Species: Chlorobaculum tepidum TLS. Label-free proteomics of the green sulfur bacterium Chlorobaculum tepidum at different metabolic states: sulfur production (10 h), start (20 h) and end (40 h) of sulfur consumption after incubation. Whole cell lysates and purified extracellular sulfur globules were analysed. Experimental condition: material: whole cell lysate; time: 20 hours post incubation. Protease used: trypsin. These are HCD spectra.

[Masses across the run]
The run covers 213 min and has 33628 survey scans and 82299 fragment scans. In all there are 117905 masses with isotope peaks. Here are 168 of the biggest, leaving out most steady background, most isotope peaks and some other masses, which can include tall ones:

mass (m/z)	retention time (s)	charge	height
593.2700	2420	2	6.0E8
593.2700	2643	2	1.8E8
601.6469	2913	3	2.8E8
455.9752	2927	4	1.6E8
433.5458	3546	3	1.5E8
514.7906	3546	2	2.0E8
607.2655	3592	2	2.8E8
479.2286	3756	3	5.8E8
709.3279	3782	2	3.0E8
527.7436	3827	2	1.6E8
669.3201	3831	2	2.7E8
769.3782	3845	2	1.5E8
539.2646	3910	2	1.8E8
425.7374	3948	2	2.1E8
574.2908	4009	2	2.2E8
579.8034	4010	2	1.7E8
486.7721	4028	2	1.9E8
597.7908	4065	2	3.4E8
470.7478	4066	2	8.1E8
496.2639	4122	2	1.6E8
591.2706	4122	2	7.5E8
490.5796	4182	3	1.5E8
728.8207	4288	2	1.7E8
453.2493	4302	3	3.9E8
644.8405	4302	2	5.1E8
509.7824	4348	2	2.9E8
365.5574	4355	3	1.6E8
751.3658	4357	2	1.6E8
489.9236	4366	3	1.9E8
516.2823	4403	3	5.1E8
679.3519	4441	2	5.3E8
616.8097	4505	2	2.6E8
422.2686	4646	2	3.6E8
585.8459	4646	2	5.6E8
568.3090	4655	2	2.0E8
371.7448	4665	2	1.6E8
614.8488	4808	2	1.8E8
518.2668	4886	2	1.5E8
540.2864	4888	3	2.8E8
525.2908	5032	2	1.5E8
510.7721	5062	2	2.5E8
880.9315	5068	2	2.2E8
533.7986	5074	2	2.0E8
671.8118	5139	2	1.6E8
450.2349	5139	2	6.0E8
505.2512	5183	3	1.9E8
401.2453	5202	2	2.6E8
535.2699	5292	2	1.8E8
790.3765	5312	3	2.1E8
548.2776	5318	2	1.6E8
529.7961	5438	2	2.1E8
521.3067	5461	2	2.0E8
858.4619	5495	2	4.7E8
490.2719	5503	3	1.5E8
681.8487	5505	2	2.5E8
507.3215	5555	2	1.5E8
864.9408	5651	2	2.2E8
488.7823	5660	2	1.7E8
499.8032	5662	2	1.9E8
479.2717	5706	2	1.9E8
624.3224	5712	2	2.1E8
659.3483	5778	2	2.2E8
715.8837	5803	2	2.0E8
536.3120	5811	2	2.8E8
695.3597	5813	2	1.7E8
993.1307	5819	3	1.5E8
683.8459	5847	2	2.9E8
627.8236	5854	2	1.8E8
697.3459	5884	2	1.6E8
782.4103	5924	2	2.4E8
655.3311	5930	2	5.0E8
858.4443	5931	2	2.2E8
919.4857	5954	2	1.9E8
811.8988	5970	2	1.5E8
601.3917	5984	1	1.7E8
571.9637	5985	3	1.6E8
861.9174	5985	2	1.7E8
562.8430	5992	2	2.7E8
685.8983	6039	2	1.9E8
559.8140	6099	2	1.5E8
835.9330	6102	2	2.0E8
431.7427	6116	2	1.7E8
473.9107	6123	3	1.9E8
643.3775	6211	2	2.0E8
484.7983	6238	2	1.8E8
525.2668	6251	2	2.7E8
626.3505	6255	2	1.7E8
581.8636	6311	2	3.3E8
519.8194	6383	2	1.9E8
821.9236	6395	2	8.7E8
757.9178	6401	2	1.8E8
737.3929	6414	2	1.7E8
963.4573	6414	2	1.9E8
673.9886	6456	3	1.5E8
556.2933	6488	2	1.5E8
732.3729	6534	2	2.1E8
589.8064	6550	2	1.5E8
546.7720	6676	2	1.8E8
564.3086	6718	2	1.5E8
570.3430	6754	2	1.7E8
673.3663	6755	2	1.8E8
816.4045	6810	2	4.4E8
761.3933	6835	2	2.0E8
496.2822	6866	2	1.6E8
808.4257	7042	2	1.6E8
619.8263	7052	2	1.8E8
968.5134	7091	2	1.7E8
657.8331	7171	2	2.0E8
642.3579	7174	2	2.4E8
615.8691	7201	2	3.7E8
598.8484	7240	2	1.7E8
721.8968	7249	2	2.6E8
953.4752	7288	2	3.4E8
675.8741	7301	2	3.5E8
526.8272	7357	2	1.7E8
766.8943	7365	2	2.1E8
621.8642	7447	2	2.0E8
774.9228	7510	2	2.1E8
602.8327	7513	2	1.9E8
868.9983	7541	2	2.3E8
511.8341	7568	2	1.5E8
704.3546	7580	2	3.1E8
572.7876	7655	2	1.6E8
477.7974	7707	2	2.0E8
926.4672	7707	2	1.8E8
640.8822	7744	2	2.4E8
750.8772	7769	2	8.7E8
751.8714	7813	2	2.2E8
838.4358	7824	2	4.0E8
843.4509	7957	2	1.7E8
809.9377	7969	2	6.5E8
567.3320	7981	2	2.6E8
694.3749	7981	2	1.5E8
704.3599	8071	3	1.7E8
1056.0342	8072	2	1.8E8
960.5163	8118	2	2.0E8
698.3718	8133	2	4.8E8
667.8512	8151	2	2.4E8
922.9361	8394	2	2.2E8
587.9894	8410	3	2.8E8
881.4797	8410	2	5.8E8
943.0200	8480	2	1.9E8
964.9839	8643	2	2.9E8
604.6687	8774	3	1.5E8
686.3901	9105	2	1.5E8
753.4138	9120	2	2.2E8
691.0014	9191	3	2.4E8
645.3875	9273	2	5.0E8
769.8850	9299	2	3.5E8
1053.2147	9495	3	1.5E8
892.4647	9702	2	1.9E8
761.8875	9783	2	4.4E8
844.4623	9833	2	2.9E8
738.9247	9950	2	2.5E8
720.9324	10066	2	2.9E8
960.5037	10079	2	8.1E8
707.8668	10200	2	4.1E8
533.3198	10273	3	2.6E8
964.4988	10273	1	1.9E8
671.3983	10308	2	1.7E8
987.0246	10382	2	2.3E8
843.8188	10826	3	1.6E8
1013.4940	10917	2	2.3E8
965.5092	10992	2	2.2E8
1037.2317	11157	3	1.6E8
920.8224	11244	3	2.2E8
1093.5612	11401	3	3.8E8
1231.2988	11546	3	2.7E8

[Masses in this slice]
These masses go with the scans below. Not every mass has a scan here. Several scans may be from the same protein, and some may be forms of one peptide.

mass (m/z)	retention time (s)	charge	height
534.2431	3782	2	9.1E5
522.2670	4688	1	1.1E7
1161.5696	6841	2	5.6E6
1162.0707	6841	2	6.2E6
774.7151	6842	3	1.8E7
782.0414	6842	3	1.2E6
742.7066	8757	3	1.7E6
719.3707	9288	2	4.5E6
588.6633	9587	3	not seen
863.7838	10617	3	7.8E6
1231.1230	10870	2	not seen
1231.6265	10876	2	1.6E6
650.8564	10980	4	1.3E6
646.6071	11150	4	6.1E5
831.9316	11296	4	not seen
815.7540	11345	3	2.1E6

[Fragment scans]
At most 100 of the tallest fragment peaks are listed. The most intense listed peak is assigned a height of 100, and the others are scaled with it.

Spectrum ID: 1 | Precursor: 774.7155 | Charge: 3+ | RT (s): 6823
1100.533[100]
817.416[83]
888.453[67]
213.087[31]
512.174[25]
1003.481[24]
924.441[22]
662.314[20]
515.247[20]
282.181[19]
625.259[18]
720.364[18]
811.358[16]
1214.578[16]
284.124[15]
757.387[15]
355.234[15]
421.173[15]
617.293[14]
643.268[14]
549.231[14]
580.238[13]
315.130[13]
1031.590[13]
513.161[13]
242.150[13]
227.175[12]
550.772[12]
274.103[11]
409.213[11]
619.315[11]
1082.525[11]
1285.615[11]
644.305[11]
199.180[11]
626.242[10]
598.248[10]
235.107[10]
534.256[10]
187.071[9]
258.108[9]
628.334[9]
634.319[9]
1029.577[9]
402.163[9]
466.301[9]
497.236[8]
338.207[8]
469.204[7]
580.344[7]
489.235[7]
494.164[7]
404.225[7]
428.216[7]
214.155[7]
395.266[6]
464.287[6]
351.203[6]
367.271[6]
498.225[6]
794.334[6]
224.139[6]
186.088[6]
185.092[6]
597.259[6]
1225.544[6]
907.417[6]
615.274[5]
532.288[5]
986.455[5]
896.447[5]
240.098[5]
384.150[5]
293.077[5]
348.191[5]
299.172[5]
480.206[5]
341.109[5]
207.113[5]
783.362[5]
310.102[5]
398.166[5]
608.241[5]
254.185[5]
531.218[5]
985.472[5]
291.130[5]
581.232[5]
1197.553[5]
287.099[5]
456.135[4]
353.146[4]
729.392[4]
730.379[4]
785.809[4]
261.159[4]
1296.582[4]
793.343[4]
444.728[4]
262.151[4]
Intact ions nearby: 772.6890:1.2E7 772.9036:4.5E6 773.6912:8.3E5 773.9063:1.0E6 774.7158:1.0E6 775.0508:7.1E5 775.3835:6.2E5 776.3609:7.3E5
Call: EGGDNGIPAIIANPDAPTSQAASR (prob. 99%)
Identified fragments:
mz,ion
262.151,y2 +SR
404.225,y4 +AA
532.288,y5 +Q
619.315,y6 +S
720.364,y7 +T
817.416,y8 +P
409.213,y8 2+
888.453,y9 +A
444.728,y9 2+
1003.481,y10 +D
1100.533,y11 +P
550.772,y11 2+
1214.578,y12 +N
1285.615,y13 +A
187.071,b2 +EG
643.268,b7
811.358,b9 +PA
924.441,b10 +I
985.472,y10-H2O
986.455,y10-NH3
1082.525,y11-H2O
1197.553,y12-NH3
341.109,b4-H2O
456.135,b5-NH3
512.174,b6-H2O
513.161,b6-NH3
625.259,b7-H2O
626.242,b7-NH3
793.343,b9-H2O
794.334,b9-NH3
907.417,b10-NH3
615.274,a7
783.362,a9
896.447,a10
185.092,int PD-CO
186.088,int AN
199.180,int II-CO
213.087,int PD
227.175,int II
282.181,int IPA
284.124,int PDA
287.099,int GDN
299.172,int IAN
395.266,int IPAI
398.166,int ANPD
466.301,int PAIIA
580.344,int PAIIAN

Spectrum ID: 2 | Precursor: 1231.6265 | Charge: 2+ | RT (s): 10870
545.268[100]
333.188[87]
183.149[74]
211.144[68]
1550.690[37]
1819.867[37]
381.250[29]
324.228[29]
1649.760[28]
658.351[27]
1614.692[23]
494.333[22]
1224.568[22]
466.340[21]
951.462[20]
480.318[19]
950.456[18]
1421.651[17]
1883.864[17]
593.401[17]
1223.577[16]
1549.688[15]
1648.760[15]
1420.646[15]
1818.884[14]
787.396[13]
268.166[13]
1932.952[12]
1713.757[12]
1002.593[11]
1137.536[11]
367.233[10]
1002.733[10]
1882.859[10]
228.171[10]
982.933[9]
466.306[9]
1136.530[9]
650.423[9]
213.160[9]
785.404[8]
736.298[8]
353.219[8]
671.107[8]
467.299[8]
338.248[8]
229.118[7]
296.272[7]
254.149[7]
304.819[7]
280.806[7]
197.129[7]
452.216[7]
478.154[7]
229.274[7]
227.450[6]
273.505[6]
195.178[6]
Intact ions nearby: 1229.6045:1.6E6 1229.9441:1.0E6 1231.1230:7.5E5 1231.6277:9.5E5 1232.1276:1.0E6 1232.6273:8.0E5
Call: VGVPILGLVENM(ox)SWYELPDGTR selected as M+1 (prob. 50%); alternatively VGVPILGLVEN(deam)M(ox)SWYELPDGTR (prob. 40%)
Identified fragments (top candidate):
mz,ion
333.188,y3 +GTR
545.268,y5 +PD
658.351,y6 +L
787.396,y7 +E
950.456,y8 +Y
1136.530,y9 +W
1223.577,y10 +S
1882.859,y16
353.219,b4
466.306,b5 +I
1420.646,y12-CH4SO
1549.688,y13-CH4SO
1648.760,y14-CH4SO
228.171,a3
254.149,int GVP
324.228,int PIL
367.233,int GVPI
381.250,int PILG
494.333,int PILGL
593.401,int PILGLV
951.462,y8 iso1
1137.536,y9 iso1
1421.651,y12-CH4SO iso1
1550.690,y13-CH4SO iso1
1649.760,y14-CH4SO iso1
1883.864,y16 iso1

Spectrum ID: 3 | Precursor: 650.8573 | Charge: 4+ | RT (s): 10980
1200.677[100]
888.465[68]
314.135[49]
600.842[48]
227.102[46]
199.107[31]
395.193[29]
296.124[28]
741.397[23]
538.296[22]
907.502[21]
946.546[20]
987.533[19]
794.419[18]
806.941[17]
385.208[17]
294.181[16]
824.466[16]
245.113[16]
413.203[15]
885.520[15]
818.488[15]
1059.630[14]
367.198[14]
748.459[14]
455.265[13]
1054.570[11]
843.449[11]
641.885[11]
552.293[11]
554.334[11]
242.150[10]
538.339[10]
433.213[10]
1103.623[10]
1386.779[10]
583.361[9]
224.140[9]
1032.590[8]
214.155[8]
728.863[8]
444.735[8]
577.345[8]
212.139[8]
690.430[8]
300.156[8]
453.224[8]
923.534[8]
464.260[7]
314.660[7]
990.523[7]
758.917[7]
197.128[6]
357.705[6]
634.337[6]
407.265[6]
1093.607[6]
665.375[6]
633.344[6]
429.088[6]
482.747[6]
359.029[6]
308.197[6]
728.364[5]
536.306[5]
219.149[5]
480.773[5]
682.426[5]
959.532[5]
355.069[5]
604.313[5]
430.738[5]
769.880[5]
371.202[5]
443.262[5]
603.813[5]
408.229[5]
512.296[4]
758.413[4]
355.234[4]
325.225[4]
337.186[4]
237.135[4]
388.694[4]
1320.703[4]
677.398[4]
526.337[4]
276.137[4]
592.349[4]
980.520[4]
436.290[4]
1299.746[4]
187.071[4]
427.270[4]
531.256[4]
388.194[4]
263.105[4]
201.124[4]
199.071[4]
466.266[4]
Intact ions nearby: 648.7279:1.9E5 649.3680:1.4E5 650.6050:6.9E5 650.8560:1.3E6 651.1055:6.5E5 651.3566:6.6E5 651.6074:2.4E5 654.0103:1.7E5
Call: ASM(ox)KPPLFVPESVPAFHVLELFK selected as M+1 (prob. 95%)
Identified fragments:
mz,ion
294.181,y2 +FK
407.265,y3 +L
536.306,y4 +E
748.459,y6 +VL
885.520,y7 +H
443.262,y7 2+
1032.590,y8 +F
1103.623,y9 +A
1200.677,y10 +P
600.842,y10 2+
1299.746,y11 +V
1386.779,y12 +S
758.413,y13 2+ +E
806.941,y14 2+ +P
538.296,y14 3+
531.256,b5
314.660,b6 2+ +P
741.397,b7 +L
371.202,b7 2+
888.465,b8 +F
444.735,b8 2+
987.533,b9 +V
677.398,b7-CH4SO
824.466,b8-CH4SO
923.534,b9-CH4SO
959.532,a9
296.124,int PES-H2O
308.197,int PPL
314.135,int PES
413.203,int VPES
436.290,int KPPL
453.224,int PAFH
455.265,int PPLF
552.293,int PAFHV
554.334,int PPLFV
665.375,int PAFHVL
758.917,y13 2+ iso1

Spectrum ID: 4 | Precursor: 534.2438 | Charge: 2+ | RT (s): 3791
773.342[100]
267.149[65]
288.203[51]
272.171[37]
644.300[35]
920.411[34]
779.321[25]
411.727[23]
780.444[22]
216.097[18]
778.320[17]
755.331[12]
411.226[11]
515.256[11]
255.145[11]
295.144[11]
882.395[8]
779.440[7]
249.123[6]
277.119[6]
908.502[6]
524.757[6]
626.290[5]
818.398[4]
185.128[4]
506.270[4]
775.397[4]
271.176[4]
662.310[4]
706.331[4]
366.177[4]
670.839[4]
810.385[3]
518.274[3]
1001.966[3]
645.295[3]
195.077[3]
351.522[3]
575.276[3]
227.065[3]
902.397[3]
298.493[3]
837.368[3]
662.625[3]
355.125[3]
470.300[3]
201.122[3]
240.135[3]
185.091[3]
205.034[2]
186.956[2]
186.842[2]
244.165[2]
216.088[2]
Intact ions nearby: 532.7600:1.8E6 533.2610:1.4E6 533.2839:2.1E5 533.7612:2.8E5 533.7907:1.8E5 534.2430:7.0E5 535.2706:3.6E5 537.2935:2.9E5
Call: FFEENEPR (prob. 99%)
Identified fragments:
mz,ion
272.171,y2 +PR
515.256,y4 +NE
644.300,y5 +E
773.342,y6 +E
920.411,y7 +F
295.144,b2 +FF
255.145,y2-NH3
626.290,y5-H2O
755.331,y6-H2O
902.397,y7-H2O
267.149,a2
249.123,int FE-CO
277.119,int FE

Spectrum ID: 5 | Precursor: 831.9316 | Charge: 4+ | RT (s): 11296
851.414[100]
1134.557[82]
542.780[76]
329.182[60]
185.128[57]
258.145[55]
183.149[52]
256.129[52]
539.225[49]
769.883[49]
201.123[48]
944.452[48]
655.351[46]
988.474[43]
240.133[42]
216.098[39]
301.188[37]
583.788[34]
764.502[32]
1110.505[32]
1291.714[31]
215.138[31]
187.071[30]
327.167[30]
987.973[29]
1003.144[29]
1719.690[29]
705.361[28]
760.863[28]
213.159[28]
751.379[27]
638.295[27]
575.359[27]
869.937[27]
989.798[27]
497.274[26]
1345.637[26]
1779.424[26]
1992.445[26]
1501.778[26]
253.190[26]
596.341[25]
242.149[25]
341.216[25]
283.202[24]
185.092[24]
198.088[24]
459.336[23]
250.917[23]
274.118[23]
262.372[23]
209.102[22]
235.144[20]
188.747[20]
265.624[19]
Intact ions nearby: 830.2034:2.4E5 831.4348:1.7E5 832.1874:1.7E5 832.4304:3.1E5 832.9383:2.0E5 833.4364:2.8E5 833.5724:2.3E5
Call: KVGVPILGLVENMSWYELPDGTRDYIFGR (prob. 90%)
Identified fragments:
mz,ion
655.351,y5
542.780,y9 2+
705.361,y12 2+ +LPD
769.883,y13 2+ +E
851.414,y14 2+ +Y
944.452,y15 2+ +W
987.973,y16 2+ +S
1110.505,y18 2+ +NM
764.502,b8
988.474,y16 2+ iso1

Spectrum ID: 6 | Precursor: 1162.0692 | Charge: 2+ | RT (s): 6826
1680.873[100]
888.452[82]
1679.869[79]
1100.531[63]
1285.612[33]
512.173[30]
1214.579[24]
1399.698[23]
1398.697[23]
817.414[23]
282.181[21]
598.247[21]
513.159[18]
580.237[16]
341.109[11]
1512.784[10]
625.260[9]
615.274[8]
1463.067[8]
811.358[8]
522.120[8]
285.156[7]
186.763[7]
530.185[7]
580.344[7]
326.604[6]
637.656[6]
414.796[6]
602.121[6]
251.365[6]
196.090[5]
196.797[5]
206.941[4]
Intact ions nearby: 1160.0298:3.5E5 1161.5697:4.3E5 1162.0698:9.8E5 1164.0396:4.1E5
Call: EGGDNGIPAIIANPDAPTSQAASR selected as M+1 (prob. 90%)
Identified fragments:
mz,ion
817.414,y8
888.452,y9 +A
1100.531,y11 +PD
1214.579,y12 +N
1285.612,y13 +A
1398.697,y14 +I
1679.869,y17 +PAI
530.185,b6
811.358,b9 +IPA
341.109,b4-H2O
512.173,b6-H2O
513.159,b6-NH3
625.260,b7-H2O
282.181,int IPA
285.156,int NGI
580.344,int PAIIAN
1399.698,y14 iso1
1680.873,y17 iso1

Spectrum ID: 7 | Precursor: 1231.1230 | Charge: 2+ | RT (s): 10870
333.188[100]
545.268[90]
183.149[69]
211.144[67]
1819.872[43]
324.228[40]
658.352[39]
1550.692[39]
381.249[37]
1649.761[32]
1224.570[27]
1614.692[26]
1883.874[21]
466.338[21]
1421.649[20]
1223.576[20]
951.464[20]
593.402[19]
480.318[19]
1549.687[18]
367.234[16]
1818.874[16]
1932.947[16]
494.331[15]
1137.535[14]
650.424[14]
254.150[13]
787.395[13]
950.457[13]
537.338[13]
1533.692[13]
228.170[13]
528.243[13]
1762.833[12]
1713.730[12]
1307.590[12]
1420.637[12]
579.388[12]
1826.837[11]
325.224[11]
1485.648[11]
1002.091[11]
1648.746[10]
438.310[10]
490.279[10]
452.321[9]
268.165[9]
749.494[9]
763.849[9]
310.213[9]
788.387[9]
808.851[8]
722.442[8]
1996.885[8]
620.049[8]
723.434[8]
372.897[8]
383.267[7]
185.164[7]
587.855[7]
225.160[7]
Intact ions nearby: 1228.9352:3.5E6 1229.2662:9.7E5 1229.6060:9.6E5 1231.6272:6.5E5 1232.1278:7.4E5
Call: VGVPILGLVENM(ox)SWYELPDGTR (prob. 90%)
Identified fragments:
mz,ion
333.188,y3 +GTR
545.268,y5 +PD
658.352,y6 +L
787.395,y7 +E
950.457,y8 +Y
1223.576,y10 +SW
579.388,b6
749.494,b8 +GL
528.243,y5-NH3
1549.687,y13-CH4SO
1818.874,y16-CH4SO
228.170,a3
254.150,int GVP
310.213,int VPI
324.228,int PIL
367.234,int GVPI
381.249,int PILG
383.267,int LGLV
494.331,int PILGL
593.402,int PILGLV
1224.570,y10 iso1

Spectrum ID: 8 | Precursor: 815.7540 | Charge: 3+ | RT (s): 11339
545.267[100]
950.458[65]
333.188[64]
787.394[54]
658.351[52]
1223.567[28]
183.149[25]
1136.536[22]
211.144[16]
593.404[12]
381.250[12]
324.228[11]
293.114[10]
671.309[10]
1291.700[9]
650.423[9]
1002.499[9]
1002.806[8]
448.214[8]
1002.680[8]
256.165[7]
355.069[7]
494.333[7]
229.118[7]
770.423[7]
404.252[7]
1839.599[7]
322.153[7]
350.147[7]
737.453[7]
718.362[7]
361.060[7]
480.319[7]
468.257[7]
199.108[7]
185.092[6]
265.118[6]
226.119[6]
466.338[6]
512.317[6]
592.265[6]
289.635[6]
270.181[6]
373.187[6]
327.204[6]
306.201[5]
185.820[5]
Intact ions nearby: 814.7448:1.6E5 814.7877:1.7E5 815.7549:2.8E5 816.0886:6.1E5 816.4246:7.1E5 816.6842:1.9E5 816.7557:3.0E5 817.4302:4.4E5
Relative to scan 7, the neutral mass is about 15.99 Da lighter. Recurring here: scan 7's y3, y5, y6, y7, y8 and y10.
Call: VGVPILGLVENMSWYELPDGTR (prob. 90%)
Identified fragments:
mz,ion
333.188,y3 +GTR
448.214,y4 +D
545.267,y5 +P
658.351,y6 +L
787.394,y7 +E
950.458,y8 +Y
1136.536,y9 +W
1223.567,y10 +S
256.165,b3 +VGV
1291.700,b13-H2O
183.149,int PI-CO
211.144,int PI
229.118,int VE
265.118,int YE-CO
270.181,int GLV
293.114,int YE
322.153,int WY-CO
324.228,int PIL
350.147,int WY
381.250,int PILG
494.333,int PILGL
593.404,int PILGLV

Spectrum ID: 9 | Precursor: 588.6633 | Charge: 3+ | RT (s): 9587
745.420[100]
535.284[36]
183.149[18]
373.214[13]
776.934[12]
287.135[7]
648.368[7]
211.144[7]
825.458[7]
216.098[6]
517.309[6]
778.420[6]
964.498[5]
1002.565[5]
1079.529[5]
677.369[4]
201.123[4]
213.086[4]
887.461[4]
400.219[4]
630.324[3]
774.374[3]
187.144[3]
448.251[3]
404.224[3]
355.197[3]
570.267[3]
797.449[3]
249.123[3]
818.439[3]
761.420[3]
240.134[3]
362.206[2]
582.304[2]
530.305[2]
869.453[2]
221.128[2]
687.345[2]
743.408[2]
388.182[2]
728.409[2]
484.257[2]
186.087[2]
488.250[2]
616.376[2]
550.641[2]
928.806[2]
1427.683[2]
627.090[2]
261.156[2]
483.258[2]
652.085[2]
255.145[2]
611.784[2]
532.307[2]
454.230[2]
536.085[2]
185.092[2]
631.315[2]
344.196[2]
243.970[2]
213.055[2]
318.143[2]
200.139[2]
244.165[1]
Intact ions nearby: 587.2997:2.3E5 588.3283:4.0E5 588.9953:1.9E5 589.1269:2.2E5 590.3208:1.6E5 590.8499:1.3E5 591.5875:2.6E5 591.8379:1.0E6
Call: TNAITFLGSIPISSSVR selected as M+1 (prob. 99%)
Identified fragments:
mz,ion
448.251,y4
535.284,y5 +S
648.368,y6 +I
745.420,y7 +P
373.214,y7 2+
1002.565,y10 +GSI
216.098,b2 +TN
287.135,b3 +A
400.219,b4 +I
761.420,b7 +TFL
818.439,b8 +G
344.196,y3-NH3
483.258,b5-H2O
630.324,b6-H2O
743.408,b7-H2O
887.461,b9-H2O
183.149,int IP-CO
186.087,int NA
201.123,int SI
211.144,int IP
221.128,int TF-CO
249.123,int TF
355.197,int GSIP
362.206,int ITF

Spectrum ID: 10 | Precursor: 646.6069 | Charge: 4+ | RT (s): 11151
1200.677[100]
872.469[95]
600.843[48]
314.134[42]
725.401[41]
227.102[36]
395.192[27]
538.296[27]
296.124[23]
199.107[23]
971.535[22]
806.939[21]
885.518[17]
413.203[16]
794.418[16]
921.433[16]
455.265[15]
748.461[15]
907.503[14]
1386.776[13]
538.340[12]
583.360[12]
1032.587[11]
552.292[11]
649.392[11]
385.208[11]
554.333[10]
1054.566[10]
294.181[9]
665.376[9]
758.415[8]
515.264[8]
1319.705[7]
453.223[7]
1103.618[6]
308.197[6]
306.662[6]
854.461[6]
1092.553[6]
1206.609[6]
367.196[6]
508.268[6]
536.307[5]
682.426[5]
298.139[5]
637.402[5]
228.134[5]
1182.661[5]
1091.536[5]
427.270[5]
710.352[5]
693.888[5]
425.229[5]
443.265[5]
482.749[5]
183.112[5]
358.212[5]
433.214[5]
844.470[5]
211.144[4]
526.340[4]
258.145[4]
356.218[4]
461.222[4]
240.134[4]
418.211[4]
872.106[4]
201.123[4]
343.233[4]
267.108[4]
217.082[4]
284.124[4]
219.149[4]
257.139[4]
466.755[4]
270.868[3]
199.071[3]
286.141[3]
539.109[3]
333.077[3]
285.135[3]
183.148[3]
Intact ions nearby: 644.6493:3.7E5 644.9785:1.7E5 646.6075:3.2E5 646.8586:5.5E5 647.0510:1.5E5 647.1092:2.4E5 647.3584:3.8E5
Call: ASMKPPLFVPESVPAFHVLELFK (prob. 99%)
Identified fragments:
mz,ion
294.181,y2 +FK
536.307,y4 +EL
649.392,y5 +L
748.461,y6 +V
885.518,y7 +H
443.265,y7 2+
1032.587,y8 +F
1103.618,y9 +A
1200.677,y10 +P
600.843,y10 2+
1386.776,y12 +SV
693.888,y12 2+
758.415,y13 2+ +E
806.939,y14 2+ +P
538.296,y14 3+
418.211,b4
515.264,b5 +P
306.662,b6 2+ +P
725.401,b7 +L
872.469,b8 +F
971.535,b9 +V
1182.661,y10-H2O
854.461,b8-H2O
844.470,a8
183.148,int PL-CO
199.071,int ES-H2O
199.107,int PE-CO
211.144,int PL
217.082,int ES
227.102,int PE
257.139,int FH-CO
285.135,int FH
296.124,int PES-H2O
308.197,int PPL
314.134,int PES
356.218,int LEL
358.212,int PLF
413.203,int VPES
453.223,int PAFH
455.265,int PPLF
552.292,int PAFHV
554.333,int PPLFV
665.376,int PAFHVL

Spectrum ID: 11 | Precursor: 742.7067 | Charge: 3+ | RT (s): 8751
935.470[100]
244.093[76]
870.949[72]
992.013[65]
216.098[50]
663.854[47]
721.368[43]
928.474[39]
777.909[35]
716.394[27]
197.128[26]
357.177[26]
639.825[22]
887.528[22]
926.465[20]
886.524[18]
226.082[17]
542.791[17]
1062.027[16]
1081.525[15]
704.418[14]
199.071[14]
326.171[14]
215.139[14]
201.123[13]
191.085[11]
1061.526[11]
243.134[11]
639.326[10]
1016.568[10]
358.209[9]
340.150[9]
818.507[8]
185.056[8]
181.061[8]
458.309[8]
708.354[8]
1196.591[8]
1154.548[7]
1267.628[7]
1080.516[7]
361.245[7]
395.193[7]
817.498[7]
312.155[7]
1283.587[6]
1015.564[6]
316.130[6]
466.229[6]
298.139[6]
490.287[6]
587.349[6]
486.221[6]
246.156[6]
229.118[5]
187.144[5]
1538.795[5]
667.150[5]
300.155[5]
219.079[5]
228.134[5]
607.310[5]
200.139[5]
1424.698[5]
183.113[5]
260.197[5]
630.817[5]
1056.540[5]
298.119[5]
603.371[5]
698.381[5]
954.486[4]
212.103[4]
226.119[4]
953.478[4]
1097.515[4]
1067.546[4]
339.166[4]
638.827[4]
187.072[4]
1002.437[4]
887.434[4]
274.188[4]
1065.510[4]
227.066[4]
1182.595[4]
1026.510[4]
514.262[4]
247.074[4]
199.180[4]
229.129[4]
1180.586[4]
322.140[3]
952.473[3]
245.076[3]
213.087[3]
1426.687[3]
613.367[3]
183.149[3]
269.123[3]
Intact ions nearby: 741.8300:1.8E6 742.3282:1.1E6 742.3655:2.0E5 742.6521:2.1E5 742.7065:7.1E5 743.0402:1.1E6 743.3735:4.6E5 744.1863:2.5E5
Call: NEIEWLDLERPDEELVAR (prob. 99%)
Identified fragments:
mz,ion
246.156,y2 +AR
458.309,y4 +LV
587.349,y5 +E
716.394,y6 +E
928.474,y8 +PD
542.791,y9 2+ +R
607.310,y10 2+ +E
663.854,y11 2+ +L
721.368,y12 2+ +D
777.909,y13 2+ +L
870.949,y14 2+ +W
935.470,y15 2+ +E
992.013,y16 2+ +I
1056.540,y17 2+ +E
244.093,b2 +NE
357.177,b3 +I
486.221,b4 +E
229.129,y2-NH3
698.381,y6-H2O
1067.546,y9-NH3
1196.591,y10-NH3
1424.698,y12-NH3
926.465,y15-H2O 2+
226.082,b2-H2O
227.066,b2-NH3
339.166,b3-H2O
340.150,b3-NH3
216.098,a2
201.123,int LD-CO
213.087,int PD
215.139,int EI-CO
229.118,int LD
243.134,int EI
245.076,int DE
298.119,int EW-H2O
316.130,int EW
514.262,int DLER

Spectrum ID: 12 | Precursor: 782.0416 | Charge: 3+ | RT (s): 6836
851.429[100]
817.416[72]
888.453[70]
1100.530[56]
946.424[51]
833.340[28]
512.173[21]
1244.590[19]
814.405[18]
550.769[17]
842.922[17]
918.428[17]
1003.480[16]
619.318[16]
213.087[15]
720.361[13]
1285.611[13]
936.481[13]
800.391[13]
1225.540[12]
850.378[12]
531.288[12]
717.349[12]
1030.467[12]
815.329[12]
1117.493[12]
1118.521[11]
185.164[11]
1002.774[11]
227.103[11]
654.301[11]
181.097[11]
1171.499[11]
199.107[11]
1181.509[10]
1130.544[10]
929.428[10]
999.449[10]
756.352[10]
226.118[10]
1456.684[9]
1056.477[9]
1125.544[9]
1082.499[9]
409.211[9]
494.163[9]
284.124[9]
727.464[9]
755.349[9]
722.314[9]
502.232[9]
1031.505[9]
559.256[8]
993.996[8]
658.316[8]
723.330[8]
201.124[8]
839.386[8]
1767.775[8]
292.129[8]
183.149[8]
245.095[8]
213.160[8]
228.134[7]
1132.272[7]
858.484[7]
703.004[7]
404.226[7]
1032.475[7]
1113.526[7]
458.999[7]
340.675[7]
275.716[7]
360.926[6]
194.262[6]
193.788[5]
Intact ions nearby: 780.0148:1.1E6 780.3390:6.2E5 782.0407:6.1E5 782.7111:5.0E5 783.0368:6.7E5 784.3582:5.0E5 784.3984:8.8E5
Call: unknown

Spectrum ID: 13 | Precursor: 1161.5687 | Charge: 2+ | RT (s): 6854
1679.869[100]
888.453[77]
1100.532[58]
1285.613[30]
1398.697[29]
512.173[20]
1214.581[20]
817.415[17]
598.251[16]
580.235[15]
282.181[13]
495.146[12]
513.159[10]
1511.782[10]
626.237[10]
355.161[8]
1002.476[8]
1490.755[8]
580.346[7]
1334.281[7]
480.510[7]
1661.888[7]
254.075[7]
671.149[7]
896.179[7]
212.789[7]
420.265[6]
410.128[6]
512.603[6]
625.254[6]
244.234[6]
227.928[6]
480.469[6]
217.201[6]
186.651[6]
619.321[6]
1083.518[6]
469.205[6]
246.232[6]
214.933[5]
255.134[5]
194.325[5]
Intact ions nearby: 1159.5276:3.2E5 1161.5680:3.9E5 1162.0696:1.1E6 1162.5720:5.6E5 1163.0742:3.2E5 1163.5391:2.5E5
The same neutral mass as scan 1, at another charge. Shared peaks include scan 1's y6, y8, y9, y11, y12 and y13.
Call: EGGDNGIPAIIANPDAPTSQAASR (prob. 90%)
Identified fragments:
mz,ion
619.321,y6
817.415,y8 +PT
888.453,y9 +A
1100.532,y11 +PD
1214.581,y12 +N
1285.613,y13 +A
1398.697,y14 +I
1511.782,y15 +I
1679.869,y17 +PA
512.173,b6-H2O
513.159,b6-NH3
625.254,b7-H2O
626.237,b7-NH3
282.181,int IPA
580.346,int PAIIAN

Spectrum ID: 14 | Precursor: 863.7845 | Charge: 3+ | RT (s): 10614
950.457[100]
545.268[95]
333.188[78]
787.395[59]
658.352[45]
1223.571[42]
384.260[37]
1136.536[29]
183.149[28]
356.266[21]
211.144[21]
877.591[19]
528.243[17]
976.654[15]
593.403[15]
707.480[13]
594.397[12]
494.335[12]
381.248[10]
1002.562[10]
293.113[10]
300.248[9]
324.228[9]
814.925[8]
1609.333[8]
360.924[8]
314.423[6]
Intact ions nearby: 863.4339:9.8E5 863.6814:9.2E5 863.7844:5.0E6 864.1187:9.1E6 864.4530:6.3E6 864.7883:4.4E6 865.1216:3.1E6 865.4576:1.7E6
Relative to scan 7, the neutral mass is about 128.10 Da heavier. Recurring here: that scan's y3, y5, y6, y7, y8 and y10. Moved by the same mass: scan 7's b6 to 707.480 (b7 here), b8 to 877.591 (b9 here).
Call: KVGVPILGLVENM(ox)SWYELPDGTR (prob. 99%)
Identified fragments:
mz,ion
333.188,y3 +GTR
545.268,y5 +PD
658.352,y6 +L
787.395,y7 +E
950.457,y8 +Y
1136.536,y9 +W
1223.571,y10 +S
384.260,b4
594.397,b6 +PI
707.480,b7 +L
877.591,b9 +GL
976.654,b10 +V
528.243,y5-NH3
211.144,b2-NH3
356.266,a4
293.113,int YE
324.228,int PIL
381.248,int PILG
494.335,int PILGL
593.403,int PILGLV

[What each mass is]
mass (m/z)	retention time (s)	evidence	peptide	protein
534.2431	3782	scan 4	FFEENEPR	CBS domain protein (Q8KAZ8)
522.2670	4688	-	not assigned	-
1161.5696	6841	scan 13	EGGDNGIPAIIANPDAPTSQAASR	Iron-sulfur cluster carrier protein (Q8KBK2)
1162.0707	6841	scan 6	EGGDNGIPAIIANPDAPTSQAASR selected as M+1	Iron-sulfur cluster carrier protein (Q8KBK2)
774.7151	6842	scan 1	EGGDNGIPAIIANPDAPTSQAASR	Iron-sulfur cluster carrier protein (Q8KBK2)
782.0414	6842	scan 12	not assigned	-
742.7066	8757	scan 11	NEIEWLDLERPDEELVAR	CBS domain protein (Q8KAZ8)
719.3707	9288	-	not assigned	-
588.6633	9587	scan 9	TNAITFLGSIPISSSVR selected as M+1	Iron-sulfur cluster carrier protein (Q8KBK2)
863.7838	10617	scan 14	KVGVPILGLVENM(ox)SWYELPDGTR	Iron-sulfur cluster carrier protein (Q8KBK2)
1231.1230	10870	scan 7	VGVPILGLVENM(ox)SWYELPDGTR	Iron-sulfur cluster carrier protein (Q8KBK2)
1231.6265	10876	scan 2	VGVPILGLVENM(ox)SWYELPDGTR selected as M+1 (uncertain)	Iron-sulfur cluster carrier protein (Q8KBK2)
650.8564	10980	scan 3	ASM(ox)KPPLFVPESVPAFHVLELFK selected as M+1	CBS domain protein (Q8KAZ8)
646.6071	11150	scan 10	ASMKPPLFVPESVPAFHVLELFK	CBS domain protein (Q8KAZ8)
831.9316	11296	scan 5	KVGVPILGLVENMSWYELPDGTRDYIFGR	Iron-sulfur cluster carrier protein (Q8KBK2)
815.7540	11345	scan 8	VGVPILGLVENMSWYELPDGTR	Iron-sulfur cluster carrier protein (Q8KBK2)

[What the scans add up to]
- Scans 1, 2, 5, 6, 7, 8, 9, 13 and 14: 5 peptides of Iron-sulfur cluster carrier protein (CT1785, Q8KBK2). These scans cover residues 279-307 and 316-356 of its 375 residues.
- Scans 3, 4, 10 and 11: 3 peptides of CBS domain protein (CT2000, Q8KAZ8). These scans cover residues 224-241, 286-308 and 383-390 of its 448 residues.